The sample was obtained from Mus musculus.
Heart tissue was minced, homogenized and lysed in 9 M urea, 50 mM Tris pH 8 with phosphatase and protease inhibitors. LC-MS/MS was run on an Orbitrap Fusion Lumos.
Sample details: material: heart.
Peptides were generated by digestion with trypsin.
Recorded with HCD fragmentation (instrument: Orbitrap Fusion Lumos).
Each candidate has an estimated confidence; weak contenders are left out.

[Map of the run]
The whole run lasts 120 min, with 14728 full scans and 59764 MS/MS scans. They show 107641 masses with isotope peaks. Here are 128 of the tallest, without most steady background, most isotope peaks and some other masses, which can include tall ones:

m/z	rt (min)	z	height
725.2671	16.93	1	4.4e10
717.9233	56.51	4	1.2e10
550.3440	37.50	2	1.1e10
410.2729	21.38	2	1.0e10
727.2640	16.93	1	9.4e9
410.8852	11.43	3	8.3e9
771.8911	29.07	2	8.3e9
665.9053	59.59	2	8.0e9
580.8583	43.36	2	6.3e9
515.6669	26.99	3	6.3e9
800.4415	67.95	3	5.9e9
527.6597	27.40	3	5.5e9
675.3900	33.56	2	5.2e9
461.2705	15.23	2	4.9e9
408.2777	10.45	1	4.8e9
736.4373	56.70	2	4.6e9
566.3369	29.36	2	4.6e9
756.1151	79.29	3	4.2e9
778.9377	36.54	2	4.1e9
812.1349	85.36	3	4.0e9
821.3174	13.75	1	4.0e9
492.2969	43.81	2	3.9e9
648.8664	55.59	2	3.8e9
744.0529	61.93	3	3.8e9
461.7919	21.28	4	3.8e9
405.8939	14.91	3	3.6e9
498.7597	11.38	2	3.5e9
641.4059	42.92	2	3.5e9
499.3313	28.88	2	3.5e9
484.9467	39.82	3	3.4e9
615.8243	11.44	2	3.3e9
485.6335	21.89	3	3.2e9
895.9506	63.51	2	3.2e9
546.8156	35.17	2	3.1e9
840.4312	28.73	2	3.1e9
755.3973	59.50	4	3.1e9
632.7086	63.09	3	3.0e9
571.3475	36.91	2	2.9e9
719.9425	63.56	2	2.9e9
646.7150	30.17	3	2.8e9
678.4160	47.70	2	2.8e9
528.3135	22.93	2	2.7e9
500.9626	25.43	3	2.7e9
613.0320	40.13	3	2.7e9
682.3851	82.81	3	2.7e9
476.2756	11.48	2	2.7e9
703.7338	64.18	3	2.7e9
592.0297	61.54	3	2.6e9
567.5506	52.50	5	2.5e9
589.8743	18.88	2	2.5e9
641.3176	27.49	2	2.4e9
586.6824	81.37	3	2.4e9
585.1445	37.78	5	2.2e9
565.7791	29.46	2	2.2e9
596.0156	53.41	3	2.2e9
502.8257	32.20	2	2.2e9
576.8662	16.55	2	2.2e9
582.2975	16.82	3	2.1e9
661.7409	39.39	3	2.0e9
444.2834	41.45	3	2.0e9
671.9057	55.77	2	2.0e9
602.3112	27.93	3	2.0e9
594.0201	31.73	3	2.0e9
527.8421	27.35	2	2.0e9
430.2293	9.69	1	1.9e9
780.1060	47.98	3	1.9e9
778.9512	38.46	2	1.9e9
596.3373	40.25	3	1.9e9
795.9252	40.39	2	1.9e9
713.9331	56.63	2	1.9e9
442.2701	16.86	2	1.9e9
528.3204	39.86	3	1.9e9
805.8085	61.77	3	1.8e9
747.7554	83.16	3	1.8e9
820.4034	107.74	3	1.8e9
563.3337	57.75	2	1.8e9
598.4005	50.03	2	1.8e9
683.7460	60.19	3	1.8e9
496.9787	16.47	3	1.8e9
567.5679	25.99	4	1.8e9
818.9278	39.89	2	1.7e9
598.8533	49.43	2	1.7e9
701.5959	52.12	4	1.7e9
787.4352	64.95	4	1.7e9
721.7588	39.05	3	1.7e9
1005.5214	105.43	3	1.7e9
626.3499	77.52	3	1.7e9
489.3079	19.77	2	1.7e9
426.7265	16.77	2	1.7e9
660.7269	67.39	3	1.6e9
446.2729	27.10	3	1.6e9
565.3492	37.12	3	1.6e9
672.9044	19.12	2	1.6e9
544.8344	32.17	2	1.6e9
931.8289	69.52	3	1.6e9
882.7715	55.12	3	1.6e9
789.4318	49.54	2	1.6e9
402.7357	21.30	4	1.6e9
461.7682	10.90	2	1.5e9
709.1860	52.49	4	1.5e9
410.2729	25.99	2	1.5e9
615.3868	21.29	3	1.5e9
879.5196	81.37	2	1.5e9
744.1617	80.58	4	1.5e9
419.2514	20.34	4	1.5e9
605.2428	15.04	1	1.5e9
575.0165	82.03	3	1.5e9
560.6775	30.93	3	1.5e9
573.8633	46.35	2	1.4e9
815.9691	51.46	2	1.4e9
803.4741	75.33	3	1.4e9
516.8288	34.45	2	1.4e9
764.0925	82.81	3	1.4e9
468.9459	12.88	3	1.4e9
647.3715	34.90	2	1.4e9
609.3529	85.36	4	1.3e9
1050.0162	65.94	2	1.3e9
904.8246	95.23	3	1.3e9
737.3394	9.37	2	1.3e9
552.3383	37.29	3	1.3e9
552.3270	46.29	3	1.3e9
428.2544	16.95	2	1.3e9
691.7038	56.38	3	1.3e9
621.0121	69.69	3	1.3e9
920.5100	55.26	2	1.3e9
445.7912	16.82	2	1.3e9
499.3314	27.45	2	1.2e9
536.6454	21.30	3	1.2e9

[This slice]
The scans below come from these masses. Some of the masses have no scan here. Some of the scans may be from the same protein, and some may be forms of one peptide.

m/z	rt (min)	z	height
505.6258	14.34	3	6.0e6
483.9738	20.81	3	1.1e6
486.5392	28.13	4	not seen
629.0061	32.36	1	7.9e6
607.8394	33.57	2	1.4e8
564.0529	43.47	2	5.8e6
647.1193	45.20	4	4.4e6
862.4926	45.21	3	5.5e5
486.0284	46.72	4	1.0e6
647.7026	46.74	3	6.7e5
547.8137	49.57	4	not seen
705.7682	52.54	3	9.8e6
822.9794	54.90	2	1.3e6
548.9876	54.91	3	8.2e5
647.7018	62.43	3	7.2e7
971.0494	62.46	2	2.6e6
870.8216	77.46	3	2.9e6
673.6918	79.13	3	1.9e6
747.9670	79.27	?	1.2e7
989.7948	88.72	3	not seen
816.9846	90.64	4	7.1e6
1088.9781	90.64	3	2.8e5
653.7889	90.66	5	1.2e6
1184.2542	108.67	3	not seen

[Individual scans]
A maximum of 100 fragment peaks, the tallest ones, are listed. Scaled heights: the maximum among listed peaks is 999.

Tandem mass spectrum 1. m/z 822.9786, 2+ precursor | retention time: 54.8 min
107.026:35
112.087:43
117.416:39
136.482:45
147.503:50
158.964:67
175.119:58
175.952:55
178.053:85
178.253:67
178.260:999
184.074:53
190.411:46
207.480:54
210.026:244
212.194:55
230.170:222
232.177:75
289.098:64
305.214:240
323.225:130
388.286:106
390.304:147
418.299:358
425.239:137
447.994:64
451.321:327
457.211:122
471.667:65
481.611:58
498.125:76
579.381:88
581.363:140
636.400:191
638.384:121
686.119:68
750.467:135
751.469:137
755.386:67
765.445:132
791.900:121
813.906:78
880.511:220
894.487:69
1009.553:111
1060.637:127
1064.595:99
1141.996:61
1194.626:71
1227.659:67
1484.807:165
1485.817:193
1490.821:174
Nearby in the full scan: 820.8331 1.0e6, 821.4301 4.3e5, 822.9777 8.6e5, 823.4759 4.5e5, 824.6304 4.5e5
Putative peptide: (+304.21)-LYGLEEGQK(+304.21)
Match confidence: firm
Alternatives: none
Peak labels:
| m/z | ion |
|---|---|
| 451.32 | y1 |
| 579.38 | y2 |
| 636.40 | y3 |
| 765.45 | y4 |
| 894.49 | y5 |
| 1064.60 | y7 |
| 1227.66 | y8 |
| 418.30 | b1 |
| 581.36 | b2 |
| 638.38 | b3 |
| 751.47 | b4 |
| 880.51 | b5 |
| 1009.55 | b6 |
| 1194.63 | b8 |
| 390.30 | a1 |
| 305.21 | intact tag |

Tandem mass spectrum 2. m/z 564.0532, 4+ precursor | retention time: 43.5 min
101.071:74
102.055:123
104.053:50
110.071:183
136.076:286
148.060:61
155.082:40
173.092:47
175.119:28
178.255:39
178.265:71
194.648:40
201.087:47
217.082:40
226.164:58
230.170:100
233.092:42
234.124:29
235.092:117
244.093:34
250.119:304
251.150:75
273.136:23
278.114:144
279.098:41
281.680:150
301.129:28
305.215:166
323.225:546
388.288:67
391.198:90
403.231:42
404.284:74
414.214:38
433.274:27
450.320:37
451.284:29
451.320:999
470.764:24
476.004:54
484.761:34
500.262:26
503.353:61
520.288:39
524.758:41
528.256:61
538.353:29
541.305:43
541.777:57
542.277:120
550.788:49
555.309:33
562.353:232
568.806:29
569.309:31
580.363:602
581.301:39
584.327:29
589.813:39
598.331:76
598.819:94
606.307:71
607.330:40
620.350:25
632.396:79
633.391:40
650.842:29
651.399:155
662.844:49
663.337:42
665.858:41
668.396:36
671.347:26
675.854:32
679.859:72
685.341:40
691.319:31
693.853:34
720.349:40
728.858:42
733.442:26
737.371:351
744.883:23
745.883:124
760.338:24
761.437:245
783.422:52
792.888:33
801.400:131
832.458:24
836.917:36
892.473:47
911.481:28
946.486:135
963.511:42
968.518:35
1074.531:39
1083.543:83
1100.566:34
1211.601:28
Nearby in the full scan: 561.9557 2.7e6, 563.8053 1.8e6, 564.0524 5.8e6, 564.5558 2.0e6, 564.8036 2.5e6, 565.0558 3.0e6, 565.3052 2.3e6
Putative peptide: (+304.21)-NYLHYSLYDQAEK(+304.21) at M+1
Match confidence: firm
Alternatives: none
Peak labels:
| m/z | ion |
|---|---|
| 451.32 | y1 |
| 226.16 | y1 2+ |
| 580.36 | y2 |
| 651.40 | y3 |
| 832.46 | b4 |
| 598.33 | b7 2+ |
| 679.86 | b8 2+ |
| 737.37 | b9 2+ |
| 801.40 | b10 2+ |
| 836.92 | b11 2+ |
| 562.35 | y2-H2O |
| 281.68 | y2-H2O 2+ |
| 633.39 | y3-H2O |
| 589.81 | b7-NH3 2+ |
| 671.35 | b8-NH3 2+ |
| 728.86 | b9-NH3 2+ |
| 792.89 | b10-NH3 2+ |
| 173.09 | int(AE-CO) |
| 201.09 | int(AE) |
| 244.09 | int(DQ) |
| 251.15 | int(LH) |
| 273.14 | int(HY-CO) |
| 279.10 | int(YD) |
| 301.13 | int(HY) |
| 414.21 | int(YLH) |
| 101.07 | immonium Q |
| 102.06 | immonium E |
| 110.07 | immonium H |
| 136.08 | immonium Y |
| 305.22 | intact tag |

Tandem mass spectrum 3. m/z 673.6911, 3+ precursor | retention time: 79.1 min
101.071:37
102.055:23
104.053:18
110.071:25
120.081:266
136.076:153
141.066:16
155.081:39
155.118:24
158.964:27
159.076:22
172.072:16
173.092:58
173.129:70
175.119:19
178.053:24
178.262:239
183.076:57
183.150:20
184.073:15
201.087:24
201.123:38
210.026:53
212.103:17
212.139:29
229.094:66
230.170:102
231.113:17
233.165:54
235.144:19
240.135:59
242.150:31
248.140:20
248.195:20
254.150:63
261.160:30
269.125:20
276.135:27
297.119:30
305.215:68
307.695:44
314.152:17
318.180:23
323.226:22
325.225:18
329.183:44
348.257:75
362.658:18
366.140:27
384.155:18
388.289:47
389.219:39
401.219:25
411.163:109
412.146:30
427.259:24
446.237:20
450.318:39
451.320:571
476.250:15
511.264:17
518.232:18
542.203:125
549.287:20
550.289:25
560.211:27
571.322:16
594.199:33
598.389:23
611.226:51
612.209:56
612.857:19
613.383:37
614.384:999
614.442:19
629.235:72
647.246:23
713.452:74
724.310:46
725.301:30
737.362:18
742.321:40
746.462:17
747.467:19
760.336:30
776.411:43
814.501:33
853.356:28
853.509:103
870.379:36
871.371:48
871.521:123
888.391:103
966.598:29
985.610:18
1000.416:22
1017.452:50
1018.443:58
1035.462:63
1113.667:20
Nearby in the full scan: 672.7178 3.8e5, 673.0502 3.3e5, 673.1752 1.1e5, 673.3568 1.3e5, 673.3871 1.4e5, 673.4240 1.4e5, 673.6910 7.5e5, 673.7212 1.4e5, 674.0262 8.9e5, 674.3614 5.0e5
Putative peptide: EAGGNMSIQFLGTVYK(+304.21)
Match confidence: firm
Alternatives: none
Peak labels:
| m/z | ion |
|---|---|
| 451.32 | y1 |
| 614.38 | y2 |
| 307.70 | y2 2+ |
| 713.45 | y3 |
| 814.50 | y4 |
| 871.52 | y5 |
| 201.09 | b2 |
| 560.21 | b6 |
| 647.25 | b7 |
| 760.34 | b8 |
| 888.39 | b9 |
| 1035.46 | b10 |
| 853.51 | y5-H2O |
| 427.26 | y5-H2O 2+ |
| 966.60 | y6-H2O |
| 1113.67 | y7-H2O |
| 183.08 | b2-H2O |
| 297.12 | b4-H2O |
| 411.16 | b5-H2O |
| 412.15 | b5-NH3 |
| 542.20 | b6-H2O |
| 629.24 | b7-H2O |
| 742.32 | b8-H2O |
| 870.38 | b9-H2O |
| 1017.45 | b10-H2O |
| 102.06 | a1 |
| 173.09 | a2 |
| 141.07 | int(GT-H2O) |
| 159.08 | int(GT) |
| 172.07 | int(GN) |
| 173.13 | int(SI-CO) |
| 201.12 | int(SI) |
| 229.09 | int(GGN) |
| 233.17 | int(FL-CO) |
| 242.15 | int(IQ) |
| 248.14 | int(QF-CO) |
| 261.16 | int(FL) |
| 276.14 | int(QF) |
| 318.18 | int(FLG) |
| 329.18 | int(SIQ) |
| 389.22 | int(IQF) |
| 446.24 | int(QFLG) |
| 476.25 | int(SIQF) |
| 101.07 | immonium Q |
| 104.05 | immonium M |
| 120.08 | immonium F |
| 136.08 | immonium Y |
| 305.22 | intact tag |

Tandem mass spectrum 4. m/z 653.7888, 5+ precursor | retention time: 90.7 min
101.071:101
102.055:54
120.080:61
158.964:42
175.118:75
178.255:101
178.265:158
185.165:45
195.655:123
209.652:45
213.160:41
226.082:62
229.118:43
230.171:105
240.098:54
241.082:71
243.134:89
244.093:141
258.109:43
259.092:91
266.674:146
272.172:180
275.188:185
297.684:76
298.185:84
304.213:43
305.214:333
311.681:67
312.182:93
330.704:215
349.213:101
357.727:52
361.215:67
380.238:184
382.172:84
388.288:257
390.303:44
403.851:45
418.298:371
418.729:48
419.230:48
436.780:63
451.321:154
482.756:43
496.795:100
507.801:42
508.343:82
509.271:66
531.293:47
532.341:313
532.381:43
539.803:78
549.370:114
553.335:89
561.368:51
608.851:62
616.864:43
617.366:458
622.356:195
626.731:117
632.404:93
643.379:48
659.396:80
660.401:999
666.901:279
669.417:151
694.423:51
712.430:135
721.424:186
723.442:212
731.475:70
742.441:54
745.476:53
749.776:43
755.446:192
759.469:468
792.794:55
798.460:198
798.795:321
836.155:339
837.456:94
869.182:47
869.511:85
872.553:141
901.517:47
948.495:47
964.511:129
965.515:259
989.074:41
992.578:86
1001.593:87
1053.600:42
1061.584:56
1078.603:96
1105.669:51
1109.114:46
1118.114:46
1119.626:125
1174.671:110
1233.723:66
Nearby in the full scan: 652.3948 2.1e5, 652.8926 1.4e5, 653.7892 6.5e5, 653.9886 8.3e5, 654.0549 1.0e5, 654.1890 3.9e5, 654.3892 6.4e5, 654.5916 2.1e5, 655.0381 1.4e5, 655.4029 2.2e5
Putative peptide: (+304.21)-LNQVLEEEQK(+304.21)LVQLGQAEK(+304.21)R
Match confidence: firm
Alternatives: none
Peak labels:
| m/z | ion |
|---|---|
| 175.12 | y1 |
| 304.21 | y2 2+ |
| 992.58 | y6 |
| 496.80 | y6 2+ |
| 1105.67 | y7 |
| 553.34 | y7 2+ |
| 1233.72 | y8 |
| 617.37 | y8 2+ |
| 666.90 | y9 2+ |
| 723.44 | y10 2+ |
| 626.73 | y11 3+ |
| 669.42 | y12 3+ |
| 712.43 | y13 3+ |
| 755.45 | y14 3+ |
| 798.46 | y15 3+ |
| 836.16 | y16 3+ |
| 869.18 | y17 3+ |
| 418.30 | b1 |
| 532.34 | b2 |
| 660.40 | b3 |
| 759.47 | b4 |
| 872.55 | b5 |
| 1001.59 | b6 |
| 608.85 | y8-NH3 2+ |
| 643.38 | b3-NH3 |
| 742.44 | b4-NH3 |
| 901.52 | b10-H2O 2+ |
| 390.30 | a1 |
| 632.40 | a3 |
| 731.48 | a4 |
| 185.17 | int(VL-CO) |
| 213.16 | int(VL) |
| 240.10 | int(EQ-H2O) |
| 241.08 | int(EE-H2O) |
| 243.13 | int(LE) |
| 258.11 | int(EQ) |
| 259.09 | int(EE) |
| 561.37 | int(QK(+304.21)) |
| 101.07 | immonium Q |
| 102.06 | immonium E |
| 305.21 | intact tag |
| 798.80 | y15 3+ isotope |
| 869.51 | y17 3+ isotope |

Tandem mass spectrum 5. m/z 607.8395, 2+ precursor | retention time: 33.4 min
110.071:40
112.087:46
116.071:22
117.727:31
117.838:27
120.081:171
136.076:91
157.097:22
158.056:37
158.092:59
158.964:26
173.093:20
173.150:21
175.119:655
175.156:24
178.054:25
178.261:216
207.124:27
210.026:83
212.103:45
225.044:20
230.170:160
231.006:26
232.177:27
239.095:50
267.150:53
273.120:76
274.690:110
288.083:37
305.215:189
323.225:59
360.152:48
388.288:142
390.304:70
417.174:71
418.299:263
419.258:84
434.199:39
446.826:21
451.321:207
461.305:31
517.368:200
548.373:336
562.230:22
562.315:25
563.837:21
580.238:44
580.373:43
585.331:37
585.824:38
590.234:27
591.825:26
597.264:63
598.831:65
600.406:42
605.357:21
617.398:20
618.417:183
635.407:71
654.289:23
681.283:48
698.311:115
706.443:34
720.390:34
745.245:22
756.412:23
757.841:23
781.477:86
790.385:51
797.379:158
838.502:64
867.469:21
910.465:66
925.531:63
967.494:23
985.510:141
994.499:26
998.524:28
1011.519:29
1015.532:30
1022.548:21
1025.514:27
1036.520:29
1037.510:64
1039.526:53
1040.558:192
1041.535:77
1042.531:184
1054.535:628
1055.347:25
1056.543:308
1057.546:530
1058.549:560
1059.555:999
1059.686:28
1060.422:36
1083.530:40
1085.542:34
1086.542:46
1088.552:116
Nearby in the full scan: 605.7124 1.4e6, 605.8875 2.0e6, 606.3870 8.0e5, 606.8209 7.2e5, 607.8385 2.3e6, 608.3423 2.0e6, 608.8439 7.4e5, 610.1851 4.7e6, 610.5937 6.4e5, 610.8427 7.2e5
Putative peptide: (+304.21)-LVTYGSDR
Match confidence: firm
Alternatives: none
Peak labels:
| m/z | ion |
|---|---|
| 175.12 | y1 |
| 434.20 | y4 |
| 597.26 | y5 |
| 698.31 | y6 |
| 797.38 | y7 |
| 418.30 | b1 |
| 517.37 | b2 |
| 618.42 | b3 |
| 781.48 | b4 |
| 838.50 | b5 |
| 925.53 | b6 |
| 1040.56 | b7 |
| 158.09 | y1-NH3 |
| 273.12 | y2-NH3 |
| 360.15 | y3-NH3 |
| 417.17 | y4-NH3 |
| 580.24 | y5-NH3 |
| 681.28 | y6-NH3 |
| 600.41 | b3-H2O |
| 1022.55 | b7-H2O |
| 390.30 | a1 |
| 598.83 | precursor-H2O 2+ |
| 112.09 | immonium R-NH3 |
| 136.08 | immonium Y |
| 305.22 | intact tag |

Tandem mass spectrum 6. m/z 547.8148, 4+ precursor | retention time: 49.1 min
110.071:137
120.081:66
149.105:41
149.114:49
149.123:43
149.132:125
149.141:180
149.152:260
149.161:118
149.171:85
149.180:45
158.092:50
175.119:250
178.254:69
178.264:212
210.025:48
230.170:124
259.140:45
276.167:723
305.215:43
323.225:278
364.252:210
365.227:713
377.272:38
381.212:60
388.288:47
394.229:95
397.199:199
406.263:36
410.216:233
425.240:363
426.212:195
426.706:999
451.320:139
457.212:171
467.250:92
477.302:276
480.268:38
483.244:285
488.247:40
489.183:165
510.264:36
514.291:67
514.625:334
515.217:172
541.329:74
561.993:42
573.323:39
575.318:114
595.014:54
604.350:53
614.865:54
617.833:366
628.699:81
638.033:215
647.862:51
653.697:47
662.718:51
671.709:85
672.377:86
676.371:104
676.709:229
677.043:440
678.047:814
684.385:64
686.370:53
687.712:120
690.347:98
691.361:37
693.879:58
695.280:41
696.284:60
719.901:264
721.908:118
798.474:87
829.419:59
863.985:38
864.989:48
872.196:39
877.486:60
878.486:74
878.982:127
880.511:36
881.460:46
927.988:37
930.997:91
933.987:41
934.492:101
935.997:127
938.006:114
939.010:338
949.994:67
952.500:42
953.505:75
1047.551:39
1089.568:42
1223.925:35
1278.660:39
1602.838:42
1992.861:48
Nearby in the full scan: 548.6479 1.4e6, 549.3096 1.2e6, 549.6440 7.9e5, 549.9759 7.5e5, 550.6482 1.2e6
Putative peptide: (+304.21)-K(+304.21)TDQFLRDAVETR at M+1
Match confidence: firm
Alternatives: none
Peak labels:
| m/z | ion |
|---|---|
| 175.12 | y1 |
| 276.17 | y2 |
| 575.32 | y5 |
| 690.35 | y6 |
| 480.27 | y8 2+ |
| 617.83 | y10 2+ |
| 477.30 | b3 2+ |
| 541.33 | b4 2+ |
| 614.87 | b5 2+ |
| 561.99 | b9 3+ |
| 595.01 | b10 3+ |
| 638.03 | b11 3+ |
| 671.71 | b12 3+ |
| 158.09 | y1-NH3 |
| 259.14 | y2-NH3 |
| 829.42 | y7-NH3 |
| 1089.57 | y9-NH3 |
| 120.08 | immonium F |
| 305.22 | intact tag |

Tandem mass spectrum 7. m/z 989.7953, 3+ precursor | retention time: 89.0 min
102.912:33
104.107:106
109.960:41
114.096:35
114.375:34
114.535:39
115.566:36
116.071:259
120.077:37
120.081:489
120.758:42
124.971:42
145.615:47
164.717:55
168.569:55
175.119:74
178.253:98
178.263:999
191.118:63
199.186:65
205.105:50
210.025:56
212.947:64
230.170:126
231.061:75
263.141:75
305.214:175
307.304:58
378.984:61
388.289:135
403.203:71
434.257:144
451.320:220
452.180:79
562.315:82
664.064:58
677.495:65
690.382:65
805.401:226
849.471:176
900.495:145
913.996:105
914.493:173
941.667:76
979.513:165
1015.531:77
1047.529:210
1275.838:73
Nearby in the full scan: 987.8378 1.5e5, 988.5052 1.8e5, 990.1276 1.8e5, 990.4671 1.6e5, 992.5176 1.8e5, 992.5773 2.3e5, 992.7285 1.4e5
Putative peptide: (+304.21)-EQQDLEFAK(+304.21)EMAEDDDDSFP
Match confidence: firm
Alternatives: none
Peak labels:
| m/z | ion |
|---|---|
| 116.07 | y1 |
| 263.14 | y2 |
| 434.26 | b1 |
| 562.32 | b2 |
| 690.38 | b3 |
| 805.40 | b4 |
| 1047.53 | b6 |
| 849.47 | b9 2+ |
| 914.00 | b10 2+ |
| 979.51 | b11 2+ |
| 120.08 | immonium F |
| 305.21 | intact tag |
| 914.49 | b10 2+ isotope |

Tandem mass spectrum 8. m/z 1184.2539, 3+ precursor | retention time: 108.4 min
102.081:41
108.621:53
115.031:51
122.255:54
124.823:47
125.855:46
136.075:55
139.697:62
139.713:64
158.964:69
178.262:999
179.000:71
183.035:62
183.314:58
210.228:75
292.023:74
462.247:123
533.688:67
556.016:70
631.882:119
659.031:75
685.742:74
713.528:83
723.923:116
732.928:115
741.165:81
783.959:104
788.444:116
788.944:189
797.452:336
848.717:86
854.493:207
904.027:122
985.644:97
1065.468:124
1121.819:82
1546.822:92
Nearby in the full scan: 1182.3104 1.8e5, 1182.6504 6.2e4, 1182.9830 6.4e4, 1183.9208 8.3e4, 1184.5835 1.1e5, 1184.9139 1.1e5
Putative peptide: (+304.21)-RAVLAGIYNTTELVMMQDSSPDFEDTWR at M+1
Match confidence: tentative
Alternatives: none
Peak labels:
| m/z | ion |
|---|---|
| 462.25 | y3 |
| 1065.47 | y8 |
| 985.64 | b7 |
| 631.88 | b9 2+ |
| 732.93 | b11 2+ |
| 797.45 | b12 2+ |
| 723.92 | b11-H2O 2+ |
| 788.44 | b12-H2O 2+ |
| 788.94 | b12-NH3 2+ |
| 136.08 | immonium Y |

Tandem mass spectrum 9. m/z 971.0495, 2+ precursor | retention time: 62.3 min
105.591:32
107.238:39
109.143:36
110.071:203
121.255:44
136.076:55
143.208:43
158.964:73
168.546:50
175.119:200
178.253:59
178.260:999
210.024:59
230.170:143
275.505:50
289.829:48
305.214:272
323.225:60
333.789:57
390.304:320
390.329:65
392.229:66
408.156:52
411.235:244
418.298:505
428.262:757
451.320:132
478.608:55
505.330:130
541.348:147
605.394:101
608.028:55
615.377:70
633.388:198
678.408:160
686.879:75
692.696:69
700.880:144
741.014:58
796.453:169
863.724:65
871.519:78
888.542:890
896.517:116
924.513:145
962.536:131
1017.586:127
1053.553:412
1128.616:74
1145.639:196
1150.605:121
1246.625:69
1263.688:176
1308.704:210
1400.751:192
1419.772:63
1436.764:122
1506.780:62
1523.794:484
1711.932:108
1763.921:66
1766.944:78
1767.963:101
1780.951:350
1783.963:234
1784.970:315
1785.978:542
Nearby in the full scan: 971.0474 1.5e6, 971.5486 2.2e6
Putative peptide: (+304.21)-LSQYQEPIHLPGVR
Match confidence: firm
Alternatives: none
Peak labels:
| m/z | ion |
|---|---|
| 175.12 | y1 |
| 428.26 | y4 |
| 541.35 | y5 |
| 678.41 | y6 |
| 888.54 | y8 |
| 1017.59 | y9 |
| 1145.64 | y10 |
| 1308.70 | y11 |
| 1436.76 | y12 |
| 1523.79 | y13 |
| 418.30 | b1 |
| 505.33 | b2 |
| 633.39 | b3 |
| 796.45 | b4 |
| 924.51 | b5 |
| 1053.55 | b6 |
| 1150.61 | b7 |
| 1263.69 | b8 |
| 1400.75 | b9 |
| 700.88 | b9 2+ |
| 411.24 | y4-NH3 |
| 871.52 | y8-NH3 |
| 1128.62 | y10-NH3 |
| 1506.78 | y13-NH3 |
| 615.38 | b3-H2O |
| 390.30 | a1 |
| 605.39 | a3 |
| 896.52 | a5 |
| 962.54 | precursor-NH3 2+ |
| 110.07 | immonium H |
| 136.08 | immonium Y |
| 305.21 | intact tag |

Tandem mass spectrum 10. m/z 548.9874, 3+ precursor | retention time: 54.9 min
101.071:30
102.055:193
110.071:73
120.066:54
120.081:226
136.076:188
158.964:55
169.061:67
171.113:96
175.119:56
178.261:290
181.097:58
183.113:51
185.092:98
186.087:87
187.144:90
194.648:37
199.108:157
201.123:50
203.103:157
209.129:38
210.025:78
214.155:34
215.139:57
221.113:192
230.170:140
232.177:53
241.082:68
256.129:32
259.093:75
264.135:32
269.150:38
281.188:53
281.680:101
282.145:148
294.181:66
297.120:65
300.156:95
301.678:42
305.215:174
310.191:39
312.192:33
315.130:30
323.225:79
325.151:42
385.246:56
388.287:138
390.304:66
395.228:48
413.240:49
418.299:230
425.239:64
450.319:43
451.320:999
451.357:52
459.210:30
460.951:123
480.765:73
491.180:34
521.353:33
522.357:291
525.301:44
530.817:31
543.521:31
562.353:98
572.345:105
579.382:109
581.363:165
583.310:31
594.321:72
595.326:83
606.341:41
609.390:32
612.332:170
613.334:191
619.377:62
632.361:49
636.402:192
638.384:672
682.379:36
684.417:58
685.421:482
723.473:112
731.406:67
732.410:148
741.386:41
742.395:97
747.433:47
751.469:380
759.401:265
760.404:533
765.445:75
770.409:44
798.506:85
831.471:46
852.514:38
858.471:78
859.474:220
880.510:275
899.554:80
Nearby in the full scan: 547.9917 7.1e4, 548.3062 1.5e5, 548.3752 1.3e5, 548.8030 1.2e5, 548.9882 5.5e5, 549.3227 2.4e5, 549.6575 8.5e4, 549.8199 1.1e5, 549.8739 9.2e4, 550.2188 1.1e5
The same neutral mass as scan 1, in a different charge state and at about the same time. The peaks in common include that scan's b2, b3, b4, b5, y1, y2, y3 and y4.
Putative peptide: (+304.21)-LYGLEEGQK(+304.21)
Match confidence: firm
Alternatives: none
Peak labels:
| m/z | ion |
|---|---|
| 451.32 | y1 |
| 579.38 | y2 |
| 636.40 | y3 |
| 765.45 | y4 |
| 418.30 | b1 |
| 581.36 | b2 |
| 638.38 | b3 |
| 751.47 | b4 |
| 880.51 | b5 |
| 562.35 | y2-NH3 |
| 281.68 | y2-NH3 2+ |
| 619.38 | y3-NH3 |
| 310.19 | y3-NH3 2+ |
| 747.43 | y4-H2O |
| 390.30 | a1 |
| 723.47 | a4 |
| 852.51 | a5 |
| 282.15 | int(GLE-H2O) |
| 297.12 | int(EGQ-H2O) |
| 300.16 | int(GLE) |
| 315.13 | int(EGQ) |
| 101.07 | immonium Q |
| 102.06 | immonium E |
| 136.08 | immonium Y |
| 305.22 | intact tag |

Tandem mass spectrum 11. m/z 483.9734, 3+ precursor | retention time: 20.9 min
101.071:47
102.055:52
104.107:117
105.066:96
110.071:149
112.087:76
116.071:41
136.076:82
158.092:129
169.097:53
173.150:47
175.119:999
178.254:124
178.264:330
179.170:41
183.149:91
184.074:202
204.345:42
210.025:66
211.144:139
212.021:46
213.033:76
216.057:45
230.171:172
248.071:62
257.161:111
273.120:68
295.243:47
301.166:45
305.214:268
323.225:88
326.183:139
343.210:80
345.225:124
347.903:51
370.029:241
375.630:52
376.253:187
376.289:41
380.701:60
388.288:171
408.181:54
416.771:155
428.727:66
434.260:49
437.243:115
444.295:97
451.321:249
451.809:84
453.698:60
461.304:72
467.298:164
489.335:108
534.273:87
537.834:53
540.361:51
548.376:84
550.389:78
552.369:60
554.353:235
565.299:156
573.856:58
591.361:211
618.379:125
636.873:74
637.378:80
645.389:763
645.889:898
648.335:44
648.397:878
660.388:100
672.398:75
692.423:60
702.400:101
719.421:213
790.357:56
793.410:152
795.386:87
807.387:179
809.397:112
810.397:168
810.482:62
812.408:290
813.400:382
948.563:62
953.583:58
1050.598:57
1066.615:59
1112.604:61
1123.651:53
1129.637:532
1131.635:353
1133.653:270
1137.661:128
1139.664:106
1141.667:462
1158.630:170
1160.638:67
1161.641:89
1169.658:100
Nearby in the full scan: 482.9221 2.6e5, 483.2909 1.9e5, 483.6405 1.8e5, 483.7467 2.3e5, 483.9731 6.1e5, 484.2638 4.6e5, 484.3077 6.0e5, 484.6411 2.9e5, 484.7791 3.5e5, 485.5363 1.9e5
Putative peptide: (+304.21)-AIEGK(+304.21)PAR
Match confidence: good
Alternatives: none
Peak labels:
| m/z | ion |
|---|---|
| 175.12 | y1 |
| 343.21 | y3 |
| 416.77 | y5 2+ |
| 537.83 | y7 2+ |
| 376.25 | b1 |
| 489.34 | b2 |
| 618.38 | b3 |
| 554.35 | b5 2+ |
| 158.09 | y1-NH3 |
| 326.18 | y3-NH3 |
| 102.06 | immonium E |
| 112.09 | immonium R-NH3 |
| 305.21 | intact tag |

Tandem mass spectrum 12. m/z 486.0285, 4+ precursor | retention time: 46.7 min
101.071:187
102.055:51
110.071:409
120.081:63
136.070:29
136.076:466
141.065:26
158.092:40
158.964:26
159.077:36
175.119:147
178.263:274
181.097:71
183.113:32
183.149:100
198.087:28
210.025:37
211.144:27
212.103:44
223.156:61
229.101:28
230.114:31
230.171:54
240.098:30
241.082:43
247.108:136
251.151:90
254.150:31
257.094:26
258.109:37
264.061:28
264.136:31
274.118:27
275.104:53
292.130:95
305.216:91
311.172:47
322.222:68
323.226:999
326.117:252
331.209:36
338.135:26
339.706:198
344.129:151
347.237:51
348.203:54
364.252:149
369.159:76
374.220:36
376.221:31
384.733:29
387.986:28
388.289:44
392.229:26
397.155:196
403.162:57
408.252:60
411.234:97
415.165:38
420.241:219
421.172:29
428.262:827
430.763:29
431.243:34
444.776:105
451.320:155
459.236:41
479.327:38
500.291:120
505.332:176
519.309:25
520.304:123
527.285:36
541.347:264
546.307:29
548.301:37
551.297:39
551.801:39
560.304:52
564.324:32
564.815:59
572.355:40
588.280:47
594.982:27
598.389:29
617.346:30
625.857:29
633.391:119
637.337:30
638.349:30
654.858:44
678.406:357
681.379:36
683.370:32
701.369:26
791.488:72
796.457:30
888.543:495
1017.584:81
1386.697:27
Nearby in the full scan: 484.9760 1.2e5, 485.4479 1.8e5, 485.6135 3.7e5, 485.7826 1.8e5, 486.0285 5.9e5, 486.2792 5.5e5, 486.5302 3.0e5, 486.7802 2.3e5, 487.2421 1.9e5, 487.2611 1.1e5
Same neutral mass as scan 9, in a different charge state, but 16 min earlier. Recurring here: scan 9's b3, b4, y1, y4, y5, y6, y8 and y9.
Putative peptide: (+304.21)-LSQYQEPIHLPGVR
Match confidence: firm
Alternatives: none
Peak labels:
| m/z | ion |
|---|---|
| 175.12 | y1 |
| 331.21 | y3 |
| 428.26 | y4 |
| 541.35 | y5 |
| 678.41 | y6 |
| 339.71 | y6 2+ |
| 791.49 | y7 |
| 888.54 | y8 |
| 444.78 | y8 2+ |
| 1017.58 | y9 |
| 654.86 | y11 2+ |
| 505.33 | b2 |
| 633.39 | b3 |
| 796.46 | b4 |
| 158.09 | y1-NH3 |
| 411.23 | y4-NH3 |
| 500.29 | y9-H2O 2+ |
| 564.32 | y10-H2O 2+ |
| 564.82 | y10-NH3 2+ |
| 183.15 | int(PI-CO) |
| 211.14 | int(PI) |
| 223.16 | int(IH-CO) |
| 230.11 | int(QE-CO) |
| 240.10 | int(QE-H2O) |
| 251.15 | int(IH) |
| 254.15 | int(PGV) |
| 258.11 | int(QE) |
| 264.14 | int(QY-CO) |
| 292.13 | int(QY) |
| 348.20 | int(PIH) |
| 403.16 | int(YQE-H2O) |
| 421.17 | int(YQE) |
| 101.07 | immonium Q |
| 102.06 | immonium E |
| 110.07 | immonium H |
| 136.08 | immonium Y |
| 305.22 | intact tag |

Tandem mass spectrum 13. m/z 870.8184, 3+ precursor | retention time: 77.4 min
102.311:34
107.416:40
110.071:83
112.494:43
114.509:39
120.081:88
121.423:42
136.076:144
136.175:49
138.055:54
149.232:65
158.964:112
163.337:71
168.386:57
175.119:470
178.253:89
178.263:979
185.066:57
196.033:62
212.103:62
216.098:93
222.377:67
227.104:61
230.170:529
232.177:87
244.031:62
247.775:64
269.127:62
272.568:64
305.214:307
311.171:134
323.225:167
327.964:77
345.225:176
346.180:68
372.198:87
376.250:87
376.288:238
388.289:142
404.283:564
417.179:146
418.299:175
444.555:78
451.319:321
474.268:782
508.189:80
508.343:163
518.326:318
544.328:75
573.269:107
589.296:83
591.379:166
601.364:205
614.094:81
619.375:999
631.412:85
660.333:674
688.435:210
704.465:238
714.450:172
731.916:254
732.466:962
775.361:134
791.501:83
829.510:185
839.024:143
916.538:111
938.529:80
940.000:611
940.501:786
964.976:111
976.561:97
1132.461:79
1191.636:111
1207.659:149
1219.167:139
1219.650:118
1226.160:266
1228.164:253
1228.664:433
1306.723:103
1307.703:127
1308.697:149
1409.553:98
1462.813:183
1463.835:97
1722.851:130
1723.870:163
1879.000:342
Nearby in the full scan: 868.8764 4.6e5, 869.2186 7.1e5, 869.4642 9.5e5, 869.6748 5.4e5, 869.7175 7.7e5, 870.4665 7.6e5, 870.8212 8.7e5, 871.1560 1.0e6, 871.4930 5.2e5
Putative peptide: (+304.21)-VNTIPGFDGVVK(+304.21)DADEAVR
Match confidence: firm
Alternatives: none
Peak labels:
| m/z | ion |
|---|---|
| 175.12 | y1 |
| 345.23 | y3 |
| 474.27 | y4 |
| 589.30 | y5 |
| 660.33 | y6 |
| 775.36 | y7 |
| 1207.66 | y8 |
| 1306.72 | y9 |
| 1462.81 | y11 |
| 731.92 | y11 2+ |
| 1879.00 | y15 |
| 940.00 | y15 2+ |
| 404.28 | b1 |
| 518.33 | b2 |
| 619.38 | b3 |
| 732.47 | b4 |
| 829.51 | b5 |
| 601.36 | b3-H2O |
| 714.45 | b4-H2O |
| 376.29 | a1 |
| 591.38 | a3 |
| 704.47 | a4 |
| 216.10 | int(NT) |
| 417.18 | int(PGFD) |
| 573.27 | int(PGFDGV) |
| 120.08 | immonium F |
| 305.21 | intact tag |
| 940.50 | y15 2+ isotope |

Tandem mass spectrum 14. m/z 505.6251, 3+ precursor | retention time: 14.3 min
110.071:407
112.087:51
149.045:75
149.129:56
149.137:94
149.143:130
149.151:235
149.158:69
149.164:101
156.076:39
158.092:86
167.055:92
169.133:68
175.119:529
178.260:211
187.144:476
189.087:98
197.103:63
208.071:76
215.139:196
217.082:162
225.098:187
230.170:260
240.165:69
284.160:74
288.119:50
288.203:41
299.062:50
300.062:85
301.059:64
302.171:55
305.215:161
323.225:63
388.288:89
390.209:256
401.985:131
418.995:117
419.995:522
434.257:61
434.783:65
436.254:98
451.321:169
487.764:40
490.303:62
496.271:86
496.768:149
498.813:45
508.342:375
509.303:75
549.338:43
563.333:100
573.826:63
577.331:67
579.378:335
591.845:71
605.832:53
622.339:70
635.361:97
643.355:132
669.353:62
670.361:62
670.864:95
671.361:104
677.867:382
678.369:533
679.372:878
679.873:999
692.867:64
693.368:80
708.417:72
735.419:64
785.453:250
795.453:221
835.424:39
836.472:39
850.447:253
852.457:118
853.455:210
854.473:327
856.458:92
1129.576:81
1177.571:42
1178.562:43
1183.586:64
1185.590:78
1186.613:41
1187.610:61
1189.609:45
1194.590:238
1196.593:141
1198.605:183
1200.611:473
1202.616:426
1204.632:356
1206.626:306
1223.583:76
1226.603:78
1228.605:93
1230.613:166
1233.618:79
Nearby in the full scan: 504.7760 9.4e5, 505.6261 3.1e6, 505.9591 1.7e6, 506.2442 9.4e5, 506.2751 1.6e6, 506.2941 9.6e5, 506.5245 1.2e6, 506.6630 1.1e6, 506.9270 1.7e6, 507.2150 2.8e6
Putative peptide: (+304.21)-MK(+304.21)QEGSAR
Match confidence: good
Alternatives: none
Peak labels:
| m/z | ion |
|---|---|
| 175.12 | y1 |
| 390.21 | y4 |
| 436.25 | b1 |
| 434.78 | b2 2+ |
| 498.81 | b3 2+ |
| 563.33 | b4 2+ |
| 591.85 | b5 2+ |
| 635.36 | b6 2+ |
| 158.09 | y1-NH3 |
| 490.30 | b3-NH3 2+ |
| 112.09 | immonium R-NH3 |
| 305.22 | intact tag |

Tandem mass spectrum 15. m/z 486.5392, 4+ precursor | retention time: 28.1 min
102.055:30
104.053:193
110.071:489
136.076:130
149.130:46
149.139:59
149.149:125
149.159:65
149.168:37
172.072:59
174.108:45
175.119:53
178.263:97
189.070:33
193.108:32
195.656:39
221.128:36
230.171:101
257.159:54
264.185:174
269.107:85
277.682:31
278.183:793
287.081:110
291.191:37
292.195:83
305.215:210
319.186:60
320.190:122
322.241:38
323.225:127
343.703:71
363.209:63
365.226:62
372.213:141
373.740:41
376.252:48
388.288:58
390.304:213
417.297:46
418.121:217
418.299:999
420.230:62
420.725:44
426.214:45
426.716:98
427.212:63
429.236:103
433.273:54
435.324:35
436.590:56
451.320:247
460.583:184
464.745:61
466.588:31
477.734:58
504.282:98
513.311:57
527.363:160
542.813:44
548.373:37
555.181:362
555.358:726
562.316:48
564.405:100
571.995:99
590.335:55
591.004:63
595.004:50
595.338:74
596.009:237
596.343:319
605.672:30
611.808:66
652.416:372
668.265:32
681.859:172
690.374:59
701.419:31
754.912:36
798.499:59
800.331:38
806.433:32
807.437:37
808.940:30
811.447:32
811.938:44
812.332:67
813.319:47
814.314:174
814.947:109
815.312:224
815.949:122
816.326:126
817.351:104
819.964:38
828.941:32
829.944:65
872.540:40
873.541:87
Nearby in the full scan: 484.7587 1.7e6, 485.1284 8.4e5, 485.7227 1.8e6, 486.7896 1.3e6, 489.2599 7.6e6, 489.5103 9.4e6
Putative peptide: (+304.21)-IREQNRYDLK(+304.21)
Match confidence: good
Alternatives: none
Peak labels:
| m/z | ion |
|---|---|
| 451.32 | y1 |
| 564.41 | y2 |
| 418.30 | b1 |
| 690.37 | b8 2+ |
| 460.58 | b8 3+ |
| 754.91 | y9-NH3 2+ |
| 542.81 | b6-NH3 2+ |
| 681.86 | b8-NH3 2+ |
| 390.30 | a1 |
| 102.06 | immonium E |
| 136.08 | immonium Y |
| 305.22 | intact tag |

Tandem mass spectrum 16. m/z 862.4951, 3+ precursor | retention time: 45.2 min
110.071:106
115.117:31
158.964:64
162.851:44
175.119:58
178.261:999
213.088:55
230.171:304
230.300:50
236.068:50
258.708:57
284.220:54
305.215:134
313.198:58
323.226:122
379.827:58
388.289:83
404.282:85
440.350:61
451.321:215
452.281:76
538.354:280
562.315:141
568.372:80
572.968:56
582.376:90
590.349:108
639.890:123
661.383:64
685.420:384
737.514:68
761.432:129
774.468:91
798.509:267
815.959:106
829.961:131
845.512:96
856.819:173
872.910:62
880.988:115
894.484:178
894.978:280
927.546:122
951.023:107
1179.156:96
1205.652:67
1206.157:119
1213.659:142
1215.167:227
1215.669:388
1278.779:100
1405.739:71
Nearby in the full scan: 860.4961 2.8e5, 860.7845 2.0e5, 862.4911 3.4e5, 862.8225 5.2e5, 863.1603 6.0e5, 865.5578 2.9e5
Putative peptide: (+304.21)-K(+304.21)QQGLDENHELFSK(+304.21)
Match confidence: good
Alternatives: none
Peak labels:
| m/z | ion |
|---|---|
| 451.32 | y1 |
| 538.35 | y2 |
| 685.42 | y3 |
| 798.51 | y4 |
| 927.55 | y5 |
| 737.51 | b1 |
| 582.38 | b5 2+ |
| 1278.78 | b6 |
| 639.89 | b6 2+ |
| 761.43 | b8 2+ |
| 829.96 | b9 2+ |
| 894.48 | b10 2+ |
| 951.02 | b11 2+ |
| 856.82 | precursor-NH3 3+ |
| 110.07 | immonium H |
| 305.22 | intact tag |
| 894.98 | b10 2+ isotope |

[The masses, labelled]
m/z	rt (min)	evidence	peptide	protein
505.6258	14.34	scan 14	(+304.21)-MK(+304.21)QEGSAR	Psmd3
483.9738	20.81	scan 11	(+304.21)-AIEGK(+304.21)PAR	Ccdc141
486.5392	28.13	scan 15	(+304.21)-IREQNRYDLK(+304.21)	Add3
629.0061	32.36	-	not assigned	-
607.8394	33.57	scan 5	(+304.21)-LVTYGSDR	Pcca
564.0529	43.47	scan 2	(+304.21)-NYLHYSLYDQAEK(+304.21) at M+1	Psmd3
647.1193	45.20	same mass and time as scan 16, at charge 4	(+304.21)-K(+304.21)QQGLDENHELFSK(+304.21)	a variant or close relative of Add3
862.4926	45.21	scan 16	(+304.21)-K(+304.21)QQGLDENHELFSK(+304.21)	a variant or close relative of Add3
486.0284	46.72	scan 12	(+304.21)-LSQYQEPIHLPGVR	Pcca
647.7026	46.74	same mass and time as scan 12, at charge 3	(+304.21)-LSQYQEPIHLPGVR	Pcca
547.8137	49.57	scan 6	(+304.21)-K(+304.21)TDQFLRDAVETR at M+1	Coq9
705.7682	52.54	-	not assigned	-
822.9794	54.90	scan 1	(+304.21)-LYGLEEGQK(+304.21)	Ccdc141
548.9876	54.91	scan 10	(+304.21)-LYGLEEGQK(+304.21)	Ccdc141
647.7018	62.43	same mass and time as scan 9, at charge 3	(+304.21)-LSQYQEPIHLPGVR	Pcca
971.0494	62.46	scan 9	(+304.21)-LSQYQEPIHLPGVR	Pcca
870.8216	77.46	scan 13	(+304.21)-VNTIPGFDGVVK(+304.21)DADEAVR	Pcca
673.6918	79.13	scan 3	EAGGNMSIQFLGTVYK(+304.21)	Pcca
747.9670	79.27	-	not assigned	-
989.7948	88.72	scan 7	(+304.21)-EQQDLEFAK(+304.21)EMAEDDDDSFP	Psmd3
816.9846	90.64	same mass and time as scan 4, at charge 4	(+304.21)-LNQVLEEEQK(+304.21)LVQLGQAEK(+304.21)R	Coq9
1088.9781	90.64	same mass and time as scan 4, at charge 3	(+304.21)-LNQVLEEEQK(+304.21)LVQLGQAEK(+304.21)R	Coq9
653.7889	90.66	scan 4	(+304.21)-LNQVLEEEQK(+304.21)LVQLGQAEK(+304.21)R	Coq9
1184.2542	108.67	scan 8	(+304.21)-RAVLAGIYNTTELVMMQDSSPDFEDTWR at M+1 (uncertain)	Coq9, if the peptide is right

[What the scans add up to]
- Scans 1, 10 and 11: 2 peptides of Coiled-coil domain-containing protein 141 (Ccdc141, E9Q8Q6). These scans cover residues 674-681 and 1080-1088 of its 1531 residues.
- Scans 2, 7 and 14: 3 peptides of 26S proteasome non-ATPase regulatory subunit 3 (Psmd3, P14685). These scans cover residues 1-8, 253-265 and 511-530 of its 530 residues.
- Scans 3, 5, 9, 12 and 13: 4 peptides of Propionyl-CoA carboxylase alpha chain, mitochondrial (Pcca, Q91ZA3). These scans cover residues 185-203, 413-426, 448-455 and 616-631 of its 724 residues.
- Scans 4 and 6: 2 peptides of Ubiquinone biosynthesis protein COQ9, mitochondrial (Coq9, Q8K1Z0). These scans cover residues 152-184 of its 313 residues. Scan 8 may belong here too.
- Scans 15 and 16: 2 peptides of Gamma-adducin (Add3, Q9QYB5) or of its close relatives.